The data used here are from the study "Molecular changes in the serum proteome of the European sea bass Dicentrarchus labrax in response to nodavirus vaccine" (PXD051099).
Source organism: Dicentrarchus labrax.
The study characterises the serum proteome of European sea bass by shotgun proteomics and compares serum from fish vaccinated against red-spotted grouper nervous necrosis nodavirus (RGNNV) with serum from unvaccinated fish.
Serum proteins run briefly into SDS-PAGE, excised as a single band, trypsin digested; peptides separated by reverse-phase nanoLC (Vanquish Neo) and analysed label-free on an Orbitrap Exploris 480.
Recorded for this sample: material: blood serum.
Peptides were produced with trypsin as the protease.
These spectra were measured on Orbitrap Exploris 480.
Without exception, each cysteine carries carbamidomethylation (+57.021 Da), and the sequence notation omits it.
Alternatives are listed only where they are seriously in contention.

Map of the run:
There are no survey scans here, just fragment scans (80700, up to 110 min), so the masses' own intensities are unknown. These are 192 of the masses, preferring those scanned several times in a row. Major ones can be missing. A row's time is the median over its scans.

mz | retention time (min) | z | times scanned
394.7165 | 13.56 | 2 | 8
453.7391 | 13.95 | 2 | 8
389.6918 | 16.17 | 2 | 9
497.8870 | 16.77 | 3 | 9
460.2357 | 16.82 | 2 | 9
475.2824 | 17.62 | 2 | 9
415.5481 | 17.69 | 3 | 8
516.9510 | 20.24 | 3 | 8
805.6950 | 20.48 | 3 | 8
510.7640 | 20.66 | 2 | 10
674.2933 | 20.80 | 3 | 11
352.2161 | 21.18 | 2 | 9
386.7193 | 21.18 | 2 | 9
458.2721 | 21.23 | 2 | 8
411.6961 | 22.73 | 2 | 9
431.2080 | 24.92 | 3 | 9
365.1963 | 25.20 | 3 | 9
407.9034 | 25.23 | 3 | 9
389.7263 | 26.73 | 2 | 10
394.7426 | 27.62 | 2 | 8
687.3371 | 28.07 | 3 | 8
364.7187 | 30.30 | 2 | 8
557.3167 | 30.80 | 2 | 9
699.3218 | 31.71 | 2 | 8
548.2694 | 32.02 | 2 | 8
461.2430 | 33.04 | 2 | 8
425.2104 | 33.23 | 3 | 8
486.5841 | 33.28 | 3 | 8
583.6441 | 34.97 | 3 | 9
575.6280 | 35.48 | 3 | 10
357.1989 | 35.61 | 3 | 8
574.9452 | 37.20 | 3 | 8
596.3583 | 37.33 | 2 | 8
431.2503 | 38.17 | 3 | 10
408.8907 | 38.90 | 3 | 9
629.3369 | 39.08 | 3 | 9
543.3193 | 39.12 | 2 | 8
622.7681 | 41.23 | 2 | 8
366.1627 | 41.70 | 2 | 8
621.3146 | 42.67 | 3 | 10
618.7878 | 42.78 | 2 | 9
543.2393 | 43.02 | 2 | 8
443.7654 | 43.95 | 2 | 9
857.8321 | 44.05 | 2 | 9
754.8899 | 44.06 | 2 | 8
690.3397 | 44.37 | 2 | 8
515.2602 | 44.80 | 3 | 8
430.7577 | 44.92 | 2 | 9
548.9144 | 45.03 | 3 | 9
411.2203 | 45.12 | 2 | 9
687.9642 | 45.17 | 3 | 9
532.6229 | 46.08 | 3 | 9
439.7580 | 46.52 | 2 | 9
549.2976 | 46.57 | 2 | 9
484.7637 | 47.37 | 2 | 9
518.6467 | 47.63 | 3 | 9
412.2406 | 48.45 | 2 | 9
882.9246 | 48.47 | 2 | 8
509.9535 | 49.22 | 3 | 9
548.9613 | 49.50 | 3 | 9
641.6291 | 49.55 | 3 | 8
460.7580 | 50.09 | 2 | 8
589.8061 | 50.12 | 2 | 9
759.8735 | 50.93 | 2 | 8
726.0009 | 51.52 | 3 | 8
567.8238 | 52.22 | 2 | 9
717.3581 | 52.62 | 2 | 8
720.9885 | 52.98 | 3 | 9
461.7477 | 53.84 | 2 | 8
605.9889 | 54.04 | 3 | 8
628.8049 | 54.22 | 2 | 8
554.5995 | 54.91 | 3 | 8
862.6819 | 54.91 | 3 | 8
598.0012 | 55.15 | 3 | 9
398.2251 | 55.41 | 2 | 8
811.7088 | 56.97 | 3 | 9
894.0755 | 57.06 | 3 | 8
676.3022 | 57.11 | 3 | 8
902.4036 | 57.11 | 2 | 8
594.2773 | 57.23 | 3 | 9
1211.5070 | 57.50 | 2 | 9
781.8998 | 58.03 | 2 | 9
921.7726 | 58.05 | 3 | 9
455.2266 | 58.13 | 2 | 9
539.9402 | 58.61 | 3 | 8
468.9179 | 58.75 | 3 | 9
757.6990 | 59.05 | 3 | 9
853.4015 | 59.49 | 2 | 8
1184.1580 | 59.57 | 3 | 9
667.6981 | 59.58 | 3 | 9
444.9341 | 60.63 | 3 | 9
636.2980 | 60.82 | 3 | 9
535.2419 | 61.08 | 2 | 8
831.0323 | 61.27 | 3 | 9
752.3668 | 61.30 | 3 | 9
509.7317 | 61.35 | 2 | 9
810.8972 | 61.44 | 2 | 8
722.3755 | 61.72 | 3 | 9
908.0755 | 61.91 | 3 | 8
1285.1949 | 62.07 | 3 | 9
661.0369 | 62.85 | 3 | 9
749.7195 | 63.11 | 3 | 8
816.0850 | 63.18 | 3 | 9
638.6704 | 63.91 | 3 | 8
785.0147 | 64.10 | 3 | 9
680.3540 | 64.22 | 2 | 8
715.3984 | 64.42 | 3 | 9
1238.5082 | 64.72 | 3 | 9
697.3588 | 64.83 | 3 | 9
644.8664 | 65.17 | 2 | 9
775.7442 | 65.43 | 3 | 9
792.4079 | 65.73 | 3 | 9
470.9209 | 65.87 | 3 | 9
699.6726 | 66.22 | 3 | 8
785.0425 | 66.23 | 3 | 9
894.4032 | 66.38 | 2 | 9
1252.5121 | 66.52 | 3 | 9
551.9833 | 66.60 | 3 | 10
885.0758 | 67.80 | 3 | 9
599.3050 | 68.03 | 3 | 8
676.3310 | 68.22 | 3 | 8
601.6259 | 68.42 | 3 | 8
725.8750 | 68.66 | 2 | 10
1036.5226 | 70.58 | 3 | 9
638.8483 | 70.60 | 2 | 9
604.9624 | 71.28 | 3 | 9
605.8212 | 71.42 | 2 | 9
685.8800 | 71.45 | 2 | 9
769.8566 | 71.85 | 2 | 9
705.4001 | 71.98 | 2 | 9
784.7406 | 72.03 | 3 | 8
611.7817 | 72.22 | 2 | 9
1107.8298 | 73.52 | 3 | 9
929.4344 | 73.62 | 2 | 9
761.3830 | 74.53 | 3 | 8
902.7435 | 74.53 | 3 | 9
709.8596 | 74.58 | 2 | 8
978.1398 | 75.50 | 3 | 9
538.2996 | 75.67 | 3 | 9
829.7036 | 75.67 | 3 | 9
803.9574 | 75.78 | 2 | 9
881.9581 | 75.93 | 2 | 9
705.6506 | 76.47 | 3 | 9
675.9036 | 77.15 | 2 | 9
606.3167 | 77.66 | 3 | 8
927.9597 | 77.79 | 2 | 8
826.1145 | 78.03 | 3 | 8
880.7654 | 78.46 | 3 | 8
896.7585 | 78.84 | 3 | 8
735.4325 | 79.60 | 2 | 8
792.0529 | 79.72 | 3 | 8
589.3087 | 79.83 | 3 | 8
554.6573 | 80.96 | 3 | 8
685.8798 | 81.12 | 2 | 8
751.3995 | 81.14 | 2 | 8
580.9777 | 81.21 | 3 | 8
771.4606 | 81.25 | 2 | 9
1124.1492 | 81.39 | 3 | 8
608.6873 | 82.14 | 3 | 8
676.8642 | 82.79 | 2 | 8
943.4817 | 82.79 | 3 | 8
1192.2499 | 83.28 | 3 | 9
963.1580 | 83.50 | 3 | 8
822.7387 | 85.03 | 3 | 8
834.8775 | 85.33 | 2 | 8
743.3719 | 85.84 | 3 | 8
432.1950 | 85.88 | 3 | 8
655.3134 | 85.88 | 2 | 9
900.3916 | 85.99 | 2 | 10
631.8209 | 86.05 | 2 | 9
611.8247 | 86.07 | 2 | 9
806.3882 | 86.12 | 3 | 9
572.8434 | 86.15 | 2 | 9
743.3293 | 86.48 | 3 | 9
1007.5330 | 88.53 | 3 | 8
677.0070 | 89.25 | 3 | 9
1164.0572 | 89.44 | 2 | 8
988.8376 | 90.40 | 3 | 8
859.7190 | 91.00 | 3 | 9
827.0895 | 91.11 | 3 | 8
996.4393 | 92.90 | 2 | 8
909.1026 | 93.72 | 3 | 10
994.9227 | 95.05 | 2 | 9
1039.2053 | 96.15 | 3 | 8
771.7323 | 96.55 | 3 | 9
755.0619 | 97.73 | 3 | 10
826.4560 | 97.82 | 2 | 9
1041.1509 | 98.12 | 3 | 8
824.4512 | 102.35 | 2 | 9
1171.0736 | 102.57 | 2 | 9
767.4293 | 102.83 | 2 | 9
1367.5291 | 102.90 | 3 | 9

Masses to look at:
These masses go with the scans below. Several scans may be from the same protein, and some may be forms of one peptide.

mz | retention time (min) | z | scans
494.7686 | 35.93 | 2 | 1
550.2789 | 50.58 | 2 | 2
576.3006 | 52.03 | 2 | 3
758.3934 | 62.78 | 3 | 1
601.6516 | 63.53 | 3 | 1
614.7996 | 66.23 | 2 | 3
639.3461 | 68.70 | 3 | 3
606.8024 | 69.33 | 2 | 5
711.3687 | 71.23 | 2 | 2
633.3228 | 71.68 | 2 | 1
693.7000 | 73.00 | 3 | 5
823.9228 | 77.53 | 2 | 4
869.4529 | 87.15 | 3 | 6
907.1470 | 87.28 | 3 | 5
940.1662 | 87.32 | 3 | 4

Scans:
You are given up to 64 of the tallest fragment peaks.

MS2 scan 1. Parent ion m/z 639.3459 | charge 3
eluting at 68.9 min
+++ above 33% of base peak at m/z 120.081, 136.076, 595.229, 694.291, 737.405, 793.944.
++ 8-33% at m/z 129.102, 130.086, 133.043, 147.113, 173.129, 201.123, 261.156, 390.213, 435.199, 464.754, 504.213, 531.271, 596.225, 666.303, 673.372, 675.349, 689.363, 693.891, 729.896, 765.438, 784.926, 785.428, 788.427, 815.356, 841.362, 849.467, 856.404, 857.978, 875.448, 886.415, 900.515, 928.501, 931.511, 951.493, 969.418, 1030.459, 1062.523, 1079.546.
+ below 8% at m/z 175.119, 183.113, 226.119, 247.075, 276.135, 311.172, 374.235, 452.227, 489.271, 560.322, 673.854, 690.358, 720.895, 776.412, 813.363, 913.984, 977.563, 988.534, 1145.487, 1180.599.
Proposed sequence: IRPQVGNYLSDAIDNIK, probable, 90%
Identified fragments:
y1-H2O 129.102
y1-NH3 130.086
imm Y 136.076
y1 147.113
b3-H2O++ 175.119
b8++ 464.754
y4 489.271
b7 765.438
y8 875.448
b8 928.501
y9 988.534

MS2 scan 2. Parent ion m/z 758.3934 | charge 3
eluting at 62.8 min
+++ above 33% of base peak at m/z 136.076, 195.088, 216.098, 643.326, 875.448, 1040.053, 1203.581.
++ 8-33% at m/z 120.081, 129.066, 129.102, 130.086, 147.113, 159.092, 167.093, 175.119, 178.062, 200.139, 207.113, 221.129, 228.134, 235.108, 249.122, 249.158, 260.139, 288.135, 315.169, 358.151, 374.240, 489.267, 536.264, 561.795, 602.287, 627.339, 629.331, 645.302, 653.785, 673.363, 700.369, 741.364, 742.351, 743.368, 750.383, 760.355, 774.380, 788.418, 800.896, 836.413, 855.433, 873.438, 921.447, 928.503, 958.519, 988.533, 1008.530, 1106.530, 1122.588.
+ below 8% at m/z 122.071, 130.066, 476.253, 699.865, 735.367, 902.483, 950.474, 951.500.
Against scan 1, this peptide measures about 357.14 Da heavier. Recurring here: that scan's y1, y4, y8 and y9. Moved by the same mass, divided by the ion's charge: scan 1's b7 to 1122.588 (b10 here), b8++ to 643.326 (b11++ here).
Proposed sequence: GHYIRPQVGNYLSDAIDNIK, confident, 99%
Identified fragments:
y1-H2O 129.102
y1-NH3 130.086
imm Y 136.076
y1 147.113
a2 167.093
b2 195.088
QV-CO internal 200.139
QV internal 228.134
b3 358.151
y3 374.240
y4 489.267
b10++ 561.795
b5 627.339
b11++ 643.326
b12++ 699.865
b12++ isotope 700.369
y7 788.418
b14++ 800.896
b15++ 836.413
y8 875.448
b17++ 950.474
y17++ 958.519
y9 988.533
b9 1008.530
y18++ 1040.053
b10 1122.588

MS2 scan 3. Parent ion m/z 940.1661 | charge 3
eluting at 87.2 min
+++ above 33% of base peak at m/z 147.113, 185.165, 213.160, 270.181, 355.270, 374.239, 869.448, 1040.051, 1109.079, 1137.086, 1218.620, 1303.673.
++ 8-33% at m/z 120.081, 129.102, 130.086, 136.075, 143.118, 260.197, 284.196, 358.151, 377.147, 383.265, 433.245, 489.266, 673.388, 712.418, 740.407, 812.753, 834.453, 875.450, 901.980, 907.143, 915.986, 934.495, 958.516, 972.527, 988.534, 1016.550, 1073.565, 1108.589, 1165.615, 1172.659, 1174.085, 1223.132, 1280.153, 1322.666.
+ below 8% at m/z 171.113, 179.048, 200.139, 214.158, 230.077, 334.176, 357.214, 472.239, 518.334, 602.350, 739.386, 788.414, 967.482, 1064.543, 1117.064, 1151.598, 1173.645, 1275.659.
Against scan 2, the neutral mass is about 545.32 Da heavier. Shared peaks include scan 2's y1, y3, y4, y7, y8, y9, y17++ and y18++. Moved by the same mass, divided by the ion's charge: scan 2's b2 to 740.407 (b7 here), b5 to 1172.659 (b10 here), b10++ to 834.453 (b15++ here), b11++ to 915.986 (b16++ here), b12++ to 972.527 (b17++ here).
Proposed sequence: VLGLYGHYIRPQVGNYLSDAIDNIK, confident, 99%
Identified fragments:
y1-H2O 129.102
y1-NH3 130.086
imm Y 136.075
LG-CO internal 143.118
y1 147.113
LG internal 171.113
a2 185.165
b2 213.160
DN internal 230.077
y2 260.197
b3 270.181
LGL internal 284.196
GLY internal 334.176
a4 355.270
y3-NH3 357.214
YGH internal 358.151
y3 374.239
b4 383.265
y4-NH3 472.239
y4 489.266
y5 602.350
y6 673.388
a7 712.418
b7 740.407
y7 788.414
b15++ 834.453
y23+++ 869.448
y8 875.450
y16++ 901.980
y24+++ 907.143
b16++ 915.986
precursor-NH3+++ 934.495
y17++ 958.516
b17++ 972.527
y9 988.534
b9 1016.550
y18++ 1040.051
b19-H2O++ 1064.543
b19++ 1073.565
b20++ 1109.079
y20++ 1137.086
y10 1151.598
b21++ 1165.615
b10 1172.659
y21++ 1218.620
b22++ 1223.132
b23++ 1280.153
y23++ 1303.673
y12 1322.666

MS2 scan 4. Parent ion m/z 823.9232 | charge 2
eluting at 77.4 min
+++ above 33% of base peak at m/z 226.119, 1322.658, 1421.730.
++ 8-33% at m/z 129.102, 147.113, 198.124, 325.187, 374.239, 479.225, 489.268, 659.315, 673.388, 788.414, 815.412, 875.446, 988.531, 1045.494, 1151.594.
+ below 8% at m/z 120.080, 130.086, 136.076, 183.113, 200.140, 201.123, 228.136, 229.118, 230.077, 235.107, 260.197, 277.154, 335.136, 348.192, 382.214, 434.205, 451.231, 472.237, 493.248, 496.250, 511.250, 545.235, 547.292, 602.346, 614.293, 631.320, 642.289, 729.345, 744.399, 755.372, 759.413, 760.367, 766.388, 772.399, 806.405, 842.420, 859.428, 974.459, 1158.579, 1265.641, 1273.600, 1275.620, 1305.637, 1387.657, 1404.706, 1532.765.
Against scan 1, the neutral mass is about 269.18 Da lighter. Shared peaks include that scan's y1, y4, y8 and y9. Shifted by that mass: that scan's b7 to 496.250 (b5 here), b8 to 659.315 (b6 here).
Proposed sequence: PQVGNYLSDAIDNIK, confident, 99%
Identified fragments:
y1-H2O 129.102
y1-NH3 130.086
imm Y 136.076
y1 147.113
LS-H2O internal 183.113
a2 198.124
QV-CO internal 200.140
LS internal 201.123
b2 226.119
QV internal 228.136
ID internal 229.118
DN internal 230.077
y2 260.197
YL internal 277.154
b3 325.187
GNY internal 335.136
y3 374.239
VGNY internal 434.205
y4-NH3 472.237
b5-NH3 479.225
y4 489.268
b5 496.250
y5 602.346
a6 631.320
b6-NH3 642.289
b6 659.315
y6 673.388
a7 744.399
b7-NH3 755.372
y14-H2O++ 766.388
b7 772.399
y7 788.414
precursor-NH3++ 815.412
b8 859.428
y8 875.446
b9 974.459
y9 988.531
b10 1045.494
y10 1151.594
b11 1158.579
y11 1265.641
b12 1273.600
y12-NH3 1305.637
y12 1322.658
b13 1387.657
y13-NH3 1404.706
y13 1421.730
y14-NH3 1532.765

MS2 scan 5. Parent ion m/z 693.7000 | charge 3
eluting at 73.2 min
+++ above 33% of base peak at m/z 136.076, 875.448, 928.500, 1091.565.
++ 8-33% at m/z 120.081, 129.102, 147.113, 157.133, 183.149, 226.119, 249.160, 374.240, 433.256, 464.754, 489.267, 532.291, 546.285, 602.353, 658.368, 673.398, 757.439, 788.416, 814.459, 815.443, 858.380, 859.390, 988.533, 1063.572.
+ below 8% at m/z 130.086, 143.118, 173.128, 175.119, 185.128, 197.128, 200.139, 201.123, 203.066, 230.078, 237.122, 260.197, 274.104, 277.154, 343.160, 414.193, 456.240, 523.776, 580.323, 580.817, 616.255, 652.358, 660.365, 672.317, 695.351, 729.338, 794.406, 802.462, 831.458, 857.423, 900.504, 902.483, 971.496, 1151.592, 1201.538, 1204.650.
Relative to scan 1, the neutral mass is about 163.06 Da heavier. The peaks in common include scan 1's y1, y4, y8 and y9. Moved by the same mass, divided by the ion's charge: scan 1's b7 to 928.500 (b8 here), b8 to 1091.565 (b9 here), b8++ to 546.285 (b9++ here).
Proposed sequence: YIRPQVGNYLSDAIDNIK, confident, 99%
Identified fragments:
y1-H2O 129.102
y1-NH3 130.086
imm Y 136.076
y1 147.113
AI-CO internal 157.133
LS-CO internal 173.128
AI internal 185.128
LS internal 201.123
SD internal 203.066
PQ internal 226.119
DN internal 230.078
a2 249.160
y2 260.197
SDA internal 274.104
b2 277.154
IDN internal 343.160
y3 374.240
b3 433.256
b8-NH3++ 456.240
b8++ 464.754
y4 489.267
b9++ 546.285
y5 602.353
b5 658.368
b12-NH3++ 695.351
b6 757.439
y7 788.416
b7 814.459
y8 875.448
a8 900.504
b8 928.500
y9 988.533
a9 1063.572
b9 1091.565
y10 1151.592
b10 1204.650

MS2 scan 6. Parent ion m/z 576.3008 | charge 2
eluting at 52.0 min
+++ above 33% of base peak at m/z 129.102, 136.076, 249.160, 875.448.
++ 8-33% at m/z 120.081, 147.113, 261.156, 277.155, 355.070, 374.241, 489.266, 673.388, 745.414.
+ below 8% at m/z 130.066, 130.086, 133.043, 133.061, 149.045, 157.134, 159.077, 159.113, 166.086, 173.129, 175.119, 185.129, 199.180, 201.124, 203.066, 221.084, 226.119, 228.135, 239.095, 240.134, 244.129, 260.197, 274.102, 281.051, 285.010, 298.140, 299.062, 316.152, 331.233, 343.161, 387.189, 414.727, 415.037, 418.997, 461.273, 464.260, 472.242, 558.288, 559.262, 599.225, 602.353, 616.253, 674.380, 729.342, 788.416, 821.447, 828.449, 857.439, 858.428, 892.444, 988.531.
Relative to scan 4, this peptide measures about 495.24 Da lighter. Shared peaks include that scan's y2, y3, y4, y5, y6, y7, y8 and y9. Shifted by that mass: that scan's b7 to 277.155 (b2 here).
Proposed sequence: YLSDAIDNIK, confident, 99%
Identified fragments:
y1-H2O 129.102
y1-NH3 130.086
imm Y 136.076
y1 147.113
AI-CO internal 157.134
LS-CO internal 173.129
AI internal 185.129
LS internal 201.124
SD internal 203.066
NI internal 228.135
a2 249.160
y2 260.197
SDA internal 274.102
b2 277.155
LSD-H2O internal 298.140
LSD internal 316.152
IDN internal 343.161
y3 374.241
LSDA internal 387.189
y4-NH3 472.242
y4 489.266
y5 602.353
y6 673.388
y7 788.416
y8-H2O 857.439
y8-NH3 858.428
y8 875.448
y9 988.531

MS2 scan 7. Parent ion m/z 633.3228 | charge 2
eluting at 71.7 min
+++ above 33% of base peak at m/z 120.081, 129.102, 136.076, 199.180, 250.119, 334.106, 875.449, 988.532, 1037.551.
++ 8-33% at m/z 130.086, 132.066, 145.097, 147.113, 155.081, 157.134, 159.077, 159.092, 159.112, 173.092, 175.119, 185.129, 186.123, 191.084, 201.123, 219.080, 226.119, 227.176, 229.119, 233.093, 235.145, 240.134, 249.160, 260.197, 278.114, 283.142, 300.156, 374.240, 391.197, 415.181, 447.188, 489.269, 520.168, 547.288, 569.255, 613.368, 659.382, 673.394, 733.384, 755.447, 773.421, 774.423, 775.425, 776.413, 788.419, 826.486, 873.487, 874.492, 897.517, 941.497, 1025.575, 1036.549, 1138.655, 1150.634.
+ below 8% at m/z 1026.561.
Relative to scan 6, the neutral mass is about 114.04 Da heavier. Shared peaks include that scan's y1, y2, y3, y4, y6, y7, y8 and y9. Shifted by that mass: scan 6's b2 to 391.197 (b3 here).
Proposed sequence: NYLSDAIDNIK, confident, 99%
Identified fragments:
y1-H2O 129.102
y1-NH3 130.086
imm Y 136.076
y1 147.113
a2 250.119
y2 260.197
b2 278.114
DAI internal 300.156
y3 374.240
b3 391.197
DAID internal 415.181
y4 489.269
y6 673.394
y7 788.419
y8 875.449
y9 988.532

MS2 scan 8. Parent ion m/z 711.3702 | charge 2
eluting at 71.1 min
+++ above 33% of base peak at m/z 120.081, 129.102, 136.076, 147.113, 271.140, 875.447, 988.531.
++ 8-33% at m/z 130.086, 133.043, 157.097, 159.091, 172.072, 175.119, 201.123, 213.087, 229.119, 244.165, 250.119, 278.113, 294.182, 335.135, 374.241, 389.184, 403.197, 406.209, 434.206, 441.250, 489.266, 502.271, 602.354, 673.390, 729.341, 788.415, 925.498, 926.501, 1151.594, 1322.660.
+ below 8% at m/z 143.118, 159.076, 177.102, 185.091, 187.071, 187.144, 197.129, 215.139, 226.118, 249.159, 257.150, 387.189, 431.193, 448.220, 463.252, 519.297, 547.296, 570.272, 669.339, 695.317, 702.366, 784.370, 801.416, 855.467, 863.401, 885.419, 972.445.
Relative to scan 7, the neutral mass is about 156.09 Da heavier. The peaks in common include scan 7's y1, y3, y4, y6, y7, y8 and y9. Shifted by that mass: scan 7's b2 to 434.206 (b4 here).
Proposed sequence: VGNYLSDAIDNIK, confident, 99%
Identified fragments:
a2 129.102
y1-NH3 130.086
imm Y 136.076
y1 147.113
b2 157.097
DA-CO internal 159.076
GN internal 172.072
DA internal 187.071
LS internal 201.123
ID internal 229.119
NY-CO internal 250.119
b3 271.140
NY internal 278.113
GNY internal 335.135
y3 374.241
LSDA internal 387.189
a4 406.209
b4 434.206
GNYL internal 448.220
y4 489.266
y5 602.354
y6 673.390
precursor-H2O++ 702.366
y7 788.415
y8 875.447
y9 988.531
y10 1151.594
y12 1322.660

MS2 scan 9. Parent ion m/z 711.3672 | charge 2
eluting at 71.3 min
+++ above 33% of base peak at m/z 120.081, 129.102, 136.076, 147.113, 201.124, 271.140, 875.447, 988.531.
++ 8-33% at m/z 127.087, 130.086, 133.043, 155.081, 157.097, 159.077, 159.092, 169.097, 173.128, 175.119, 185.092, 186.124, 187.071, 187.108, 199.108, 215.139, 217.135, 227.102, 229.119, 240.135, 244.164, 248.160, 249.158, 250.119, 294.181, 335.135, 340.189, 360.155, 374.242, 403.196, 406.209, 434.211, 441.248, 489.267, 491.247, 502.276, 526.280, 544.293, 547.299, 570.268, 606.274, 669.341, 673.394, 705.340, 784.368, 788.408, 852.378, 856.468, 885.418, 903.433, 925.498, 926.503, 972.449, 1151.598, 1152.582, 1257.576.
Same precursor as scan 8 and at about the same time. The peaks in common include that scan's y1, y3, y4, y6, y7, y8, y9 and y10.
Proposed sequence: VGNYLSDAIDNIK, confident, 99%
Identified fragments:
a2 129.102
y1-NH3 130.086
imm Y 136.076
y1 147.113
b2 157.097
b3 271.140
GNY internal 335.135
y3 374.242
a4 406.209
b4 434.211
y4 489.267
y6 673.394
y7 788.408
y8 875.447
y9 988.531
y10 1151.598

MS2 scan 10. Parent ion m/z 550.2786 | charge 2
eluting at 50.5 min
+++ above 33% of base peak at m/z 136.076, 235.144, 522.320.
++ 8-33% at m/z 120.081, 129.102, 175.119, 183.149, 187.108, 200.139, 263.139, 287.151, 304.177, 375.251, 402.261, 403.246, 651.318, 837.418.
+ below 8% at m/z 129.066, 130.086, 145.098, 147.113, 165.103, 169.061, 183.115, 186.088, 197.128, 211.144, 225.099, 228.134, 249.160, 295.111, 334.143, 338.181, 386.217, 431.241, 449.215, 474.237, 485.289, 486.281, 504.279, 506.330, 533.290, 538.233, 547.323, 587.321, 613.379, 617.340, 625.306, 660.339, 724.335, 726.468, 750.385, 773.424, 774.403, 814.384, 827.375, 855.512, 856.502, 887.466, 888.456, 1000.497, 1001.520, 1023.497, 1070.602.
Proposed sequence: VYLDKFM(ox)PA, likely, 65%; anything else, unlikely, 35%
Identified fragments:
imm F 120.081
imm Y 136.076
y2 187.108
a2 235.144
b2 263.139
y3 334.143
LDKF internal 504.279
DKFM(ox) internal 538.233
y6-CH4SO 660.339
y6 724.335
y7-CH4SO 773.424
y7 837.418

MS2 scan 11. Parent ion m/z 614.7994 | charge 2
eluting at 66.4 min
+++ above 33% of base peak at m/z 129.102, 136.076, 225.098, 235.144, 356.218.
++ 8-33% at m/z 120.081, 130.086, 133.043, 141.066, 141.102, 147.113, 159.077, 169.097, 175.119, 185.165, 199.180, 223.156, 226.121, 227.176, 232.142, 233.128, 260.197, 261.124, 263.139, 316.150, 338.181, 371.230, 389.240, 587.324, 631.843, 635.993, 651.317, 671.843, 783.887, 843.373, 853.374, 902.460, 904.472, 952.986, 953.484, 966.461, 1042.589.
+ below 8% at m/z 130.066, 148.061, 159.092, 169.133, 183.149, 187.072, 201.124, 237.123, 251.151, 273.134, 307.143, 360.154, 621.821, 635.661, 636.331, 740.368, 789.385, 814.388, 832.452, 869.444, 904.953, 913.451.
Proposed sequence: VYLDKFM(ox)PAE, probable, 90%
Identified fragments:
imm F 120.081
imm Y 136.076
y1 148.061
a2 235.144
b2 263.139
y3 316.150
y7 853.374
y8-CH4SO 902.460
b7 913.451
y8 966.461

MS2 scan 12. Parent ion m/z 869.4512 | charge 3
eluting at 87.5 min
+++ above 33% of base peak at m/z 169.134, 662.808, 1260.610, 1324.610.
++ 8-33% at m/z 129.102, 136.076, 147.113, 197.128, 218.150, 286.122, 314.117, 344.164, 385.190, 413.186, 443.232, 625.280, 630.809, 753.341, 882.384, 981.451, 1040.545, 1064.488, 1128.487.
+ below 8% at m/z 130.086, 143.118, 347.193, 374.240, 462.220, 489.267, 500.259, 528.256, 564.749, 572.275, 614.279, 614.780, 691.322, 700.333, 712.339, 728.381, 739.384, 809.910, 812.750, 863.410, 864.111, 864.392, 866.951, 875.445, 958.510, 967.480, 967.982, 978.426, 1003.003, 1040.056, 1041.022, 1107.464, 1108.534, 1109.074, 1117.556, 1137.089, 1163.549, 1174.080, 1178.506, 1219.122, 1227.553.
Relative to scan 3, this peptide measures about 212.14 Da lighter. The peaks in common include that scan's y1, y3, y4, y8, y17++, y18++ and y20++. Moved by the same mass, divided by the ion's charge: that scan's b7 to 528.256 (b5 here), b15++ to 728.381 (b13++ here), b16++ to 809.910 (b14++ here), b19++ to 967.480 (b17++ here), b20++ to 1003.003 (b18++ here).
Proposed sequence: GLYGHYIRPQVGNYLSDAIDNIK, confident, 99%
Identified fragments:
y1-H2O 129.102
y1-NH3 130.086
imm Y 136.076
a2 143.118
y1 147.113
y3 374.240
y4 489.267
a5 500.259
b5 528.256
b6 691.322
b13++ 728.381
b14++ 809.910
y21+++ 812.750
y8 875.445
y17++ 958.510
b17++ 967.480
b17++ isotope 967.982
b18++ 1003.003
y18++ 1040.056
b20-NH3++ 1108.534
y20++ 1137.089
b21++ 1174.080

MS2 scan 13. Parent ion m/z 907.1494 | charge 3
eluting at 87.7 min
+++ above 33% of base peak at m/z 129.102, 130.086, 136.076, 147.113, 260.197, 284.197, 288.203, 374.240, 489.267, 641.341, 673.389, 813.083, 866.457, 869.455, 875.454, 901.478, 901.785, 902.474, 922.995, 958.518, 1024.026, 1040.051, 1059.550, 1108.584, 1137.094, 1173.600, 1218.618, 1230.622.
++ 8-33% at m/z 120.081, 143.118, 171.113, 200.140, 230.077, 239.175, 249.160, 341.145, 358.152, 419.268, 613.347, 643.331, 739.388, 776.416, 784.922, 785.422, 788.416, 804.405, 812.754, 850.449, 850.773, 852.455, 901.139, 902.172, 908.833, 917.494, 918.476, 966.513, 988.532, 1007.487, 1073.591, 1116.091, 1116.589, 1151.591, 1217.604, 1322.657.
Relative to scan 3, the neutral mass is about 99.05 Da lighter. Recurring here: that scan's y9, y10, y12, y17++, y18++, y20++, y21++ and y23+++. Shifted by that mass, divided by the ion's charge: scan 3's b9 to 917.494 (b8 here), b10 to 1073.591 (b9 here), b15++ to 784.922 (b14++ here), b16++ to 866.457 (b15++ here), b17++ to 922.995 (b16++ here).
Proposed sequence: LGLYGHYIRPQVGNYLSDAIDNIK, probable, 90%
Identified fragments:
y1-H2O 129.102
y1-NH3 130.086
imm Y 136.076
a2 143.118
y1 147.113
b2 171.113
DN internal 230.077
y2 260.197
b3 284.197
YGH internal 358.152
y3 374.240
y4 489.267
a6 613.347
b6 641.341
y6 673.389
b14-NH3++ 776.416
b14++ 784.922
b14++ isotope 785.422
y7 788.416
b7 804.405
y21+++ 812.754
y21+++ isotope 813.083
y22+++ 850.449
b15++ 866.457
y23+++ 869.455
y8 875.454
precursor-H2O+++ 901.139
precursor-NH3+++ 901.478
b8 917.494
b16++ 922.995
y17++ 958.518
b17++ 966.513
y9 988.532
b18++ 1024.026
y18++ 1040.051
b19++ 1059.550
b9 1073.591
y19++ 1108.584
b20++ 1116.091
b20++ isotope 1116.589
y20++ 1137.094
y10 1151.591
b21++ 1173.600
y21++ 1218.618
b22++ 1230.622
y12 1322.657

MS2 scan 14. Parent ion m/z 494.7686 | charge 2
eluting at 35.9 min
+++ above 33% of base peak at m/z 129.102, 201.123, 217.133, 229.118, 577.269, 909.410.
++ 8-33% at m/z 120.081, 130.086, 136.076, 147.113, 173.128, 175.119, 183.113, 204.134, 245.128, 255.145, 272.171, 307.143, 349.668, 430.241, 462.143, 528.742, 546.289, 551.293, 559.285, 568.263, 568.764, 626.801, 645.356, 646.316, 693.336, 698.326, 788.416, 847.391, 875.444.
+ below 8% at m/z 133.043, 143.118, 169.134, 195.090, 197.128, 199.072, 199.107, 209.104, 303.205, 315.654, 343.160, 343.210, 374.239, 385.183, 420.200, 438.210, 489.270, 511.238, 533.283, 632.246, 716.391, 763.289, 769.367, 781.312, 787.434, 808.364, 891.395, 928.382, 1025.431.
Compared with scan 6, the neutral mass is about 163.06 Da lighter. Shared peaks include that scan's y1, y3, y4, y7 and y8.
Proposed sequence: LSDAIDNIK, confident, 99%
Identified fragments:
y1-H2O 129.102
y1-NH3 130.086
y1 147.113
a2 173.128
b2-H2O 183.113
b2 201.123
y3 374.239
y4 489.270
y7 788.416
y8 875.444

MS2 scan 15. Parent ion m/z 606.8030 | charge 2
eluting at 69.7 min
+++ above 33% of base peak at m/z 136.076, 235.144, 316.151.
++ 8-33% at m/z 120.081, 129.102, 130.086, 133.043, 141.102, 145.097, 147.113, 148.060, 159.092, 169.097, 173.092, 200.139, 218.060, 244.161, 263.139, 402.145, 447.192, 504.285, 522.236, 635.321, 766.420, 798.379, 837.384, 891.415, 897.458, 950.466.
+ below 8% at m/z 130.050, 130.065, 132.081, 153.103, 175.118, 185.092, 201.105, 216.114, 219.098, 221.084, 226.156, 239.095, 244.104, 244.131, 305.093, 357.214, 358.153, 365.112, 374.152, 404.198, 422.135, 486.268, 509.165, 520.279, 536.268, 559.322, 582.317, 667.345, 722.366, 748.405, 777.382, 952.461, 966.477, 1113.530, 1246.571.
Relative to scan 11, the neutral mass is about 15.99 Da lighter. Recurring here: scan 11's b2, y1 and y3. Moved by the same mass: that scan's b7 to 897.458, y7 to 837.384, y8 to 950.466.
Proposed sequence: VYLDKFMPAE, confident, 99%
Identified fragments:
imm F 120.081
y1-H2O 130.050
imm Y 136.076
PA-CO internal 141.102
y1 148.060
PA internal 169.097
y2 219.098
a2 235.144
DK internal 244.131
b2 263.139
y3 316.151
LDK internal 357.214
y4 447.192
LDKF internal 504.285
YLDK internal 520.279
DKFM internal 522.236
b6-H2O 748.405
b6 766.420
y7 837.384
b7 897.458
y8 950.466
y9 1113.530

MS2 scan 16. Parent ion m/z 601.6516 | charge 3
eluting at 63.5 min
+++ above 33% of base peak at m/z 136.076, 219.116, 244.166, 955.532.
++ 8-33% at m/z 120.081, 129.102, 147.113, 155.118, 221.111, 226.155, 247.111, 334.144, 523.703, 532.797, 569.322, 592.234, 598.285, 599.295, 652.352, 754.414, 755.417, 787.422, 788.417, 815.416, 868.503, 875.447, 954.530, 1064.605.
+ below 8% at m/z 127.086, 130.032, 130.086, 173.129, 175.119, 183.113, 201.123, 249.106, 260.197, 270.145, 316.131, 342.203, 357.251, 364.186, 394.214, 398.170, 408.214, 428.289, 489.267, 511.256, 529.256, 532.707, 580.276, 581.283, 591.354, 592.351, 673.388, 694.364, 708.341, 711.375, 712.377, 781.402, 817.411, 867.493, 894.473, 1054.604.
Against scan 1, this peptide measures about 113.08 Da lighter. Recurring here: scan 1's y1, y4 and y8. Moved by the same mass, divided by the ion's charge: that scan's b7 to 652.352 (b6 here), b8 to 815.416 (b7 here), b8++ to 408.214 (b7++ here).
Proposed sequence: RPQVGNYLSDAIDNIK, confident, 99%
Identified fragments:
y1-H2O 129.102
y1-NH3 130.086
imm Y 136.076
y1 147.113
y2 260.197
YLS internal 364.186
b7++ 408.214
y4 489.267
b6 652.352
y6 673.388
a7 787.422
y7 788.417
b7 815.416
y8 875.447

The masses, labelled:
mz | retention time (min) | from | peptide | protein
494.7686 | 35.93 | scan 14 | LSDAIDNIK | apoa2
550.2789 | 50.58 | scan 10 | VYLDKFM(ox)PA (uncertain) | apoa2, if the peptide is right
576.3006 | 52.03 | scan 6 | YLSDAIDNIK | apoa2
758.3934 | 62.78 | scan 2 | GHYIRPQVGNYLSDAIDNIK | apoa2
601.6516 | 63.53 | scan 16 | RPQVGNYLSDAIDNIK | apoa2
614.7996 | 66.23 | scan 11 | VYLDKFM(ox)PAE | apoa2
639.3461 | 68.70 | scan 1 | IRPQVGNYLSDAIDNIK | apoa2
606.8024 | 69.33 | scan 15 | VYLDKFMPAE | apoa2
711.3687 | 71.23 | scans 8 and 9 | VGNYLSDAIDNIK | apoa2
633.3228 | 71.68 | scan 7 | NYLSDAIDNIK | apoa2
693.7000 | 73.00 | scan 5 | YIRPQVGNYLSDAIDNIK | apoa2
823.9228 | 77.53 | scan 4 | PQVGNYLSDAIDNIK | apoa2
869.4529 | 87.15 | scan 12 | GLYGHYIRPQVGNYLSDAIDNIK | apoa2
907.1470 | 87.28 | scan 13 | LGLYGHYIRPQVGNYLSDAIDNIK | apoa2
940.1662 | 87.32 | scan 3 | VLGLYGHYIRPQVGNYLSDAIDNIK | apoa2

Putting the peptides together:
- Scans 1, 2, 3, 4, 5, 6, 7, 8, 9, 11, 12, 13, 14, 15 and 16: 13 peptides of Apolipoprotein A-II (apoa2, A0A8C4DAE6). These scans cover residues 109-143 of its 143 residues. Scan 10 may belong here too.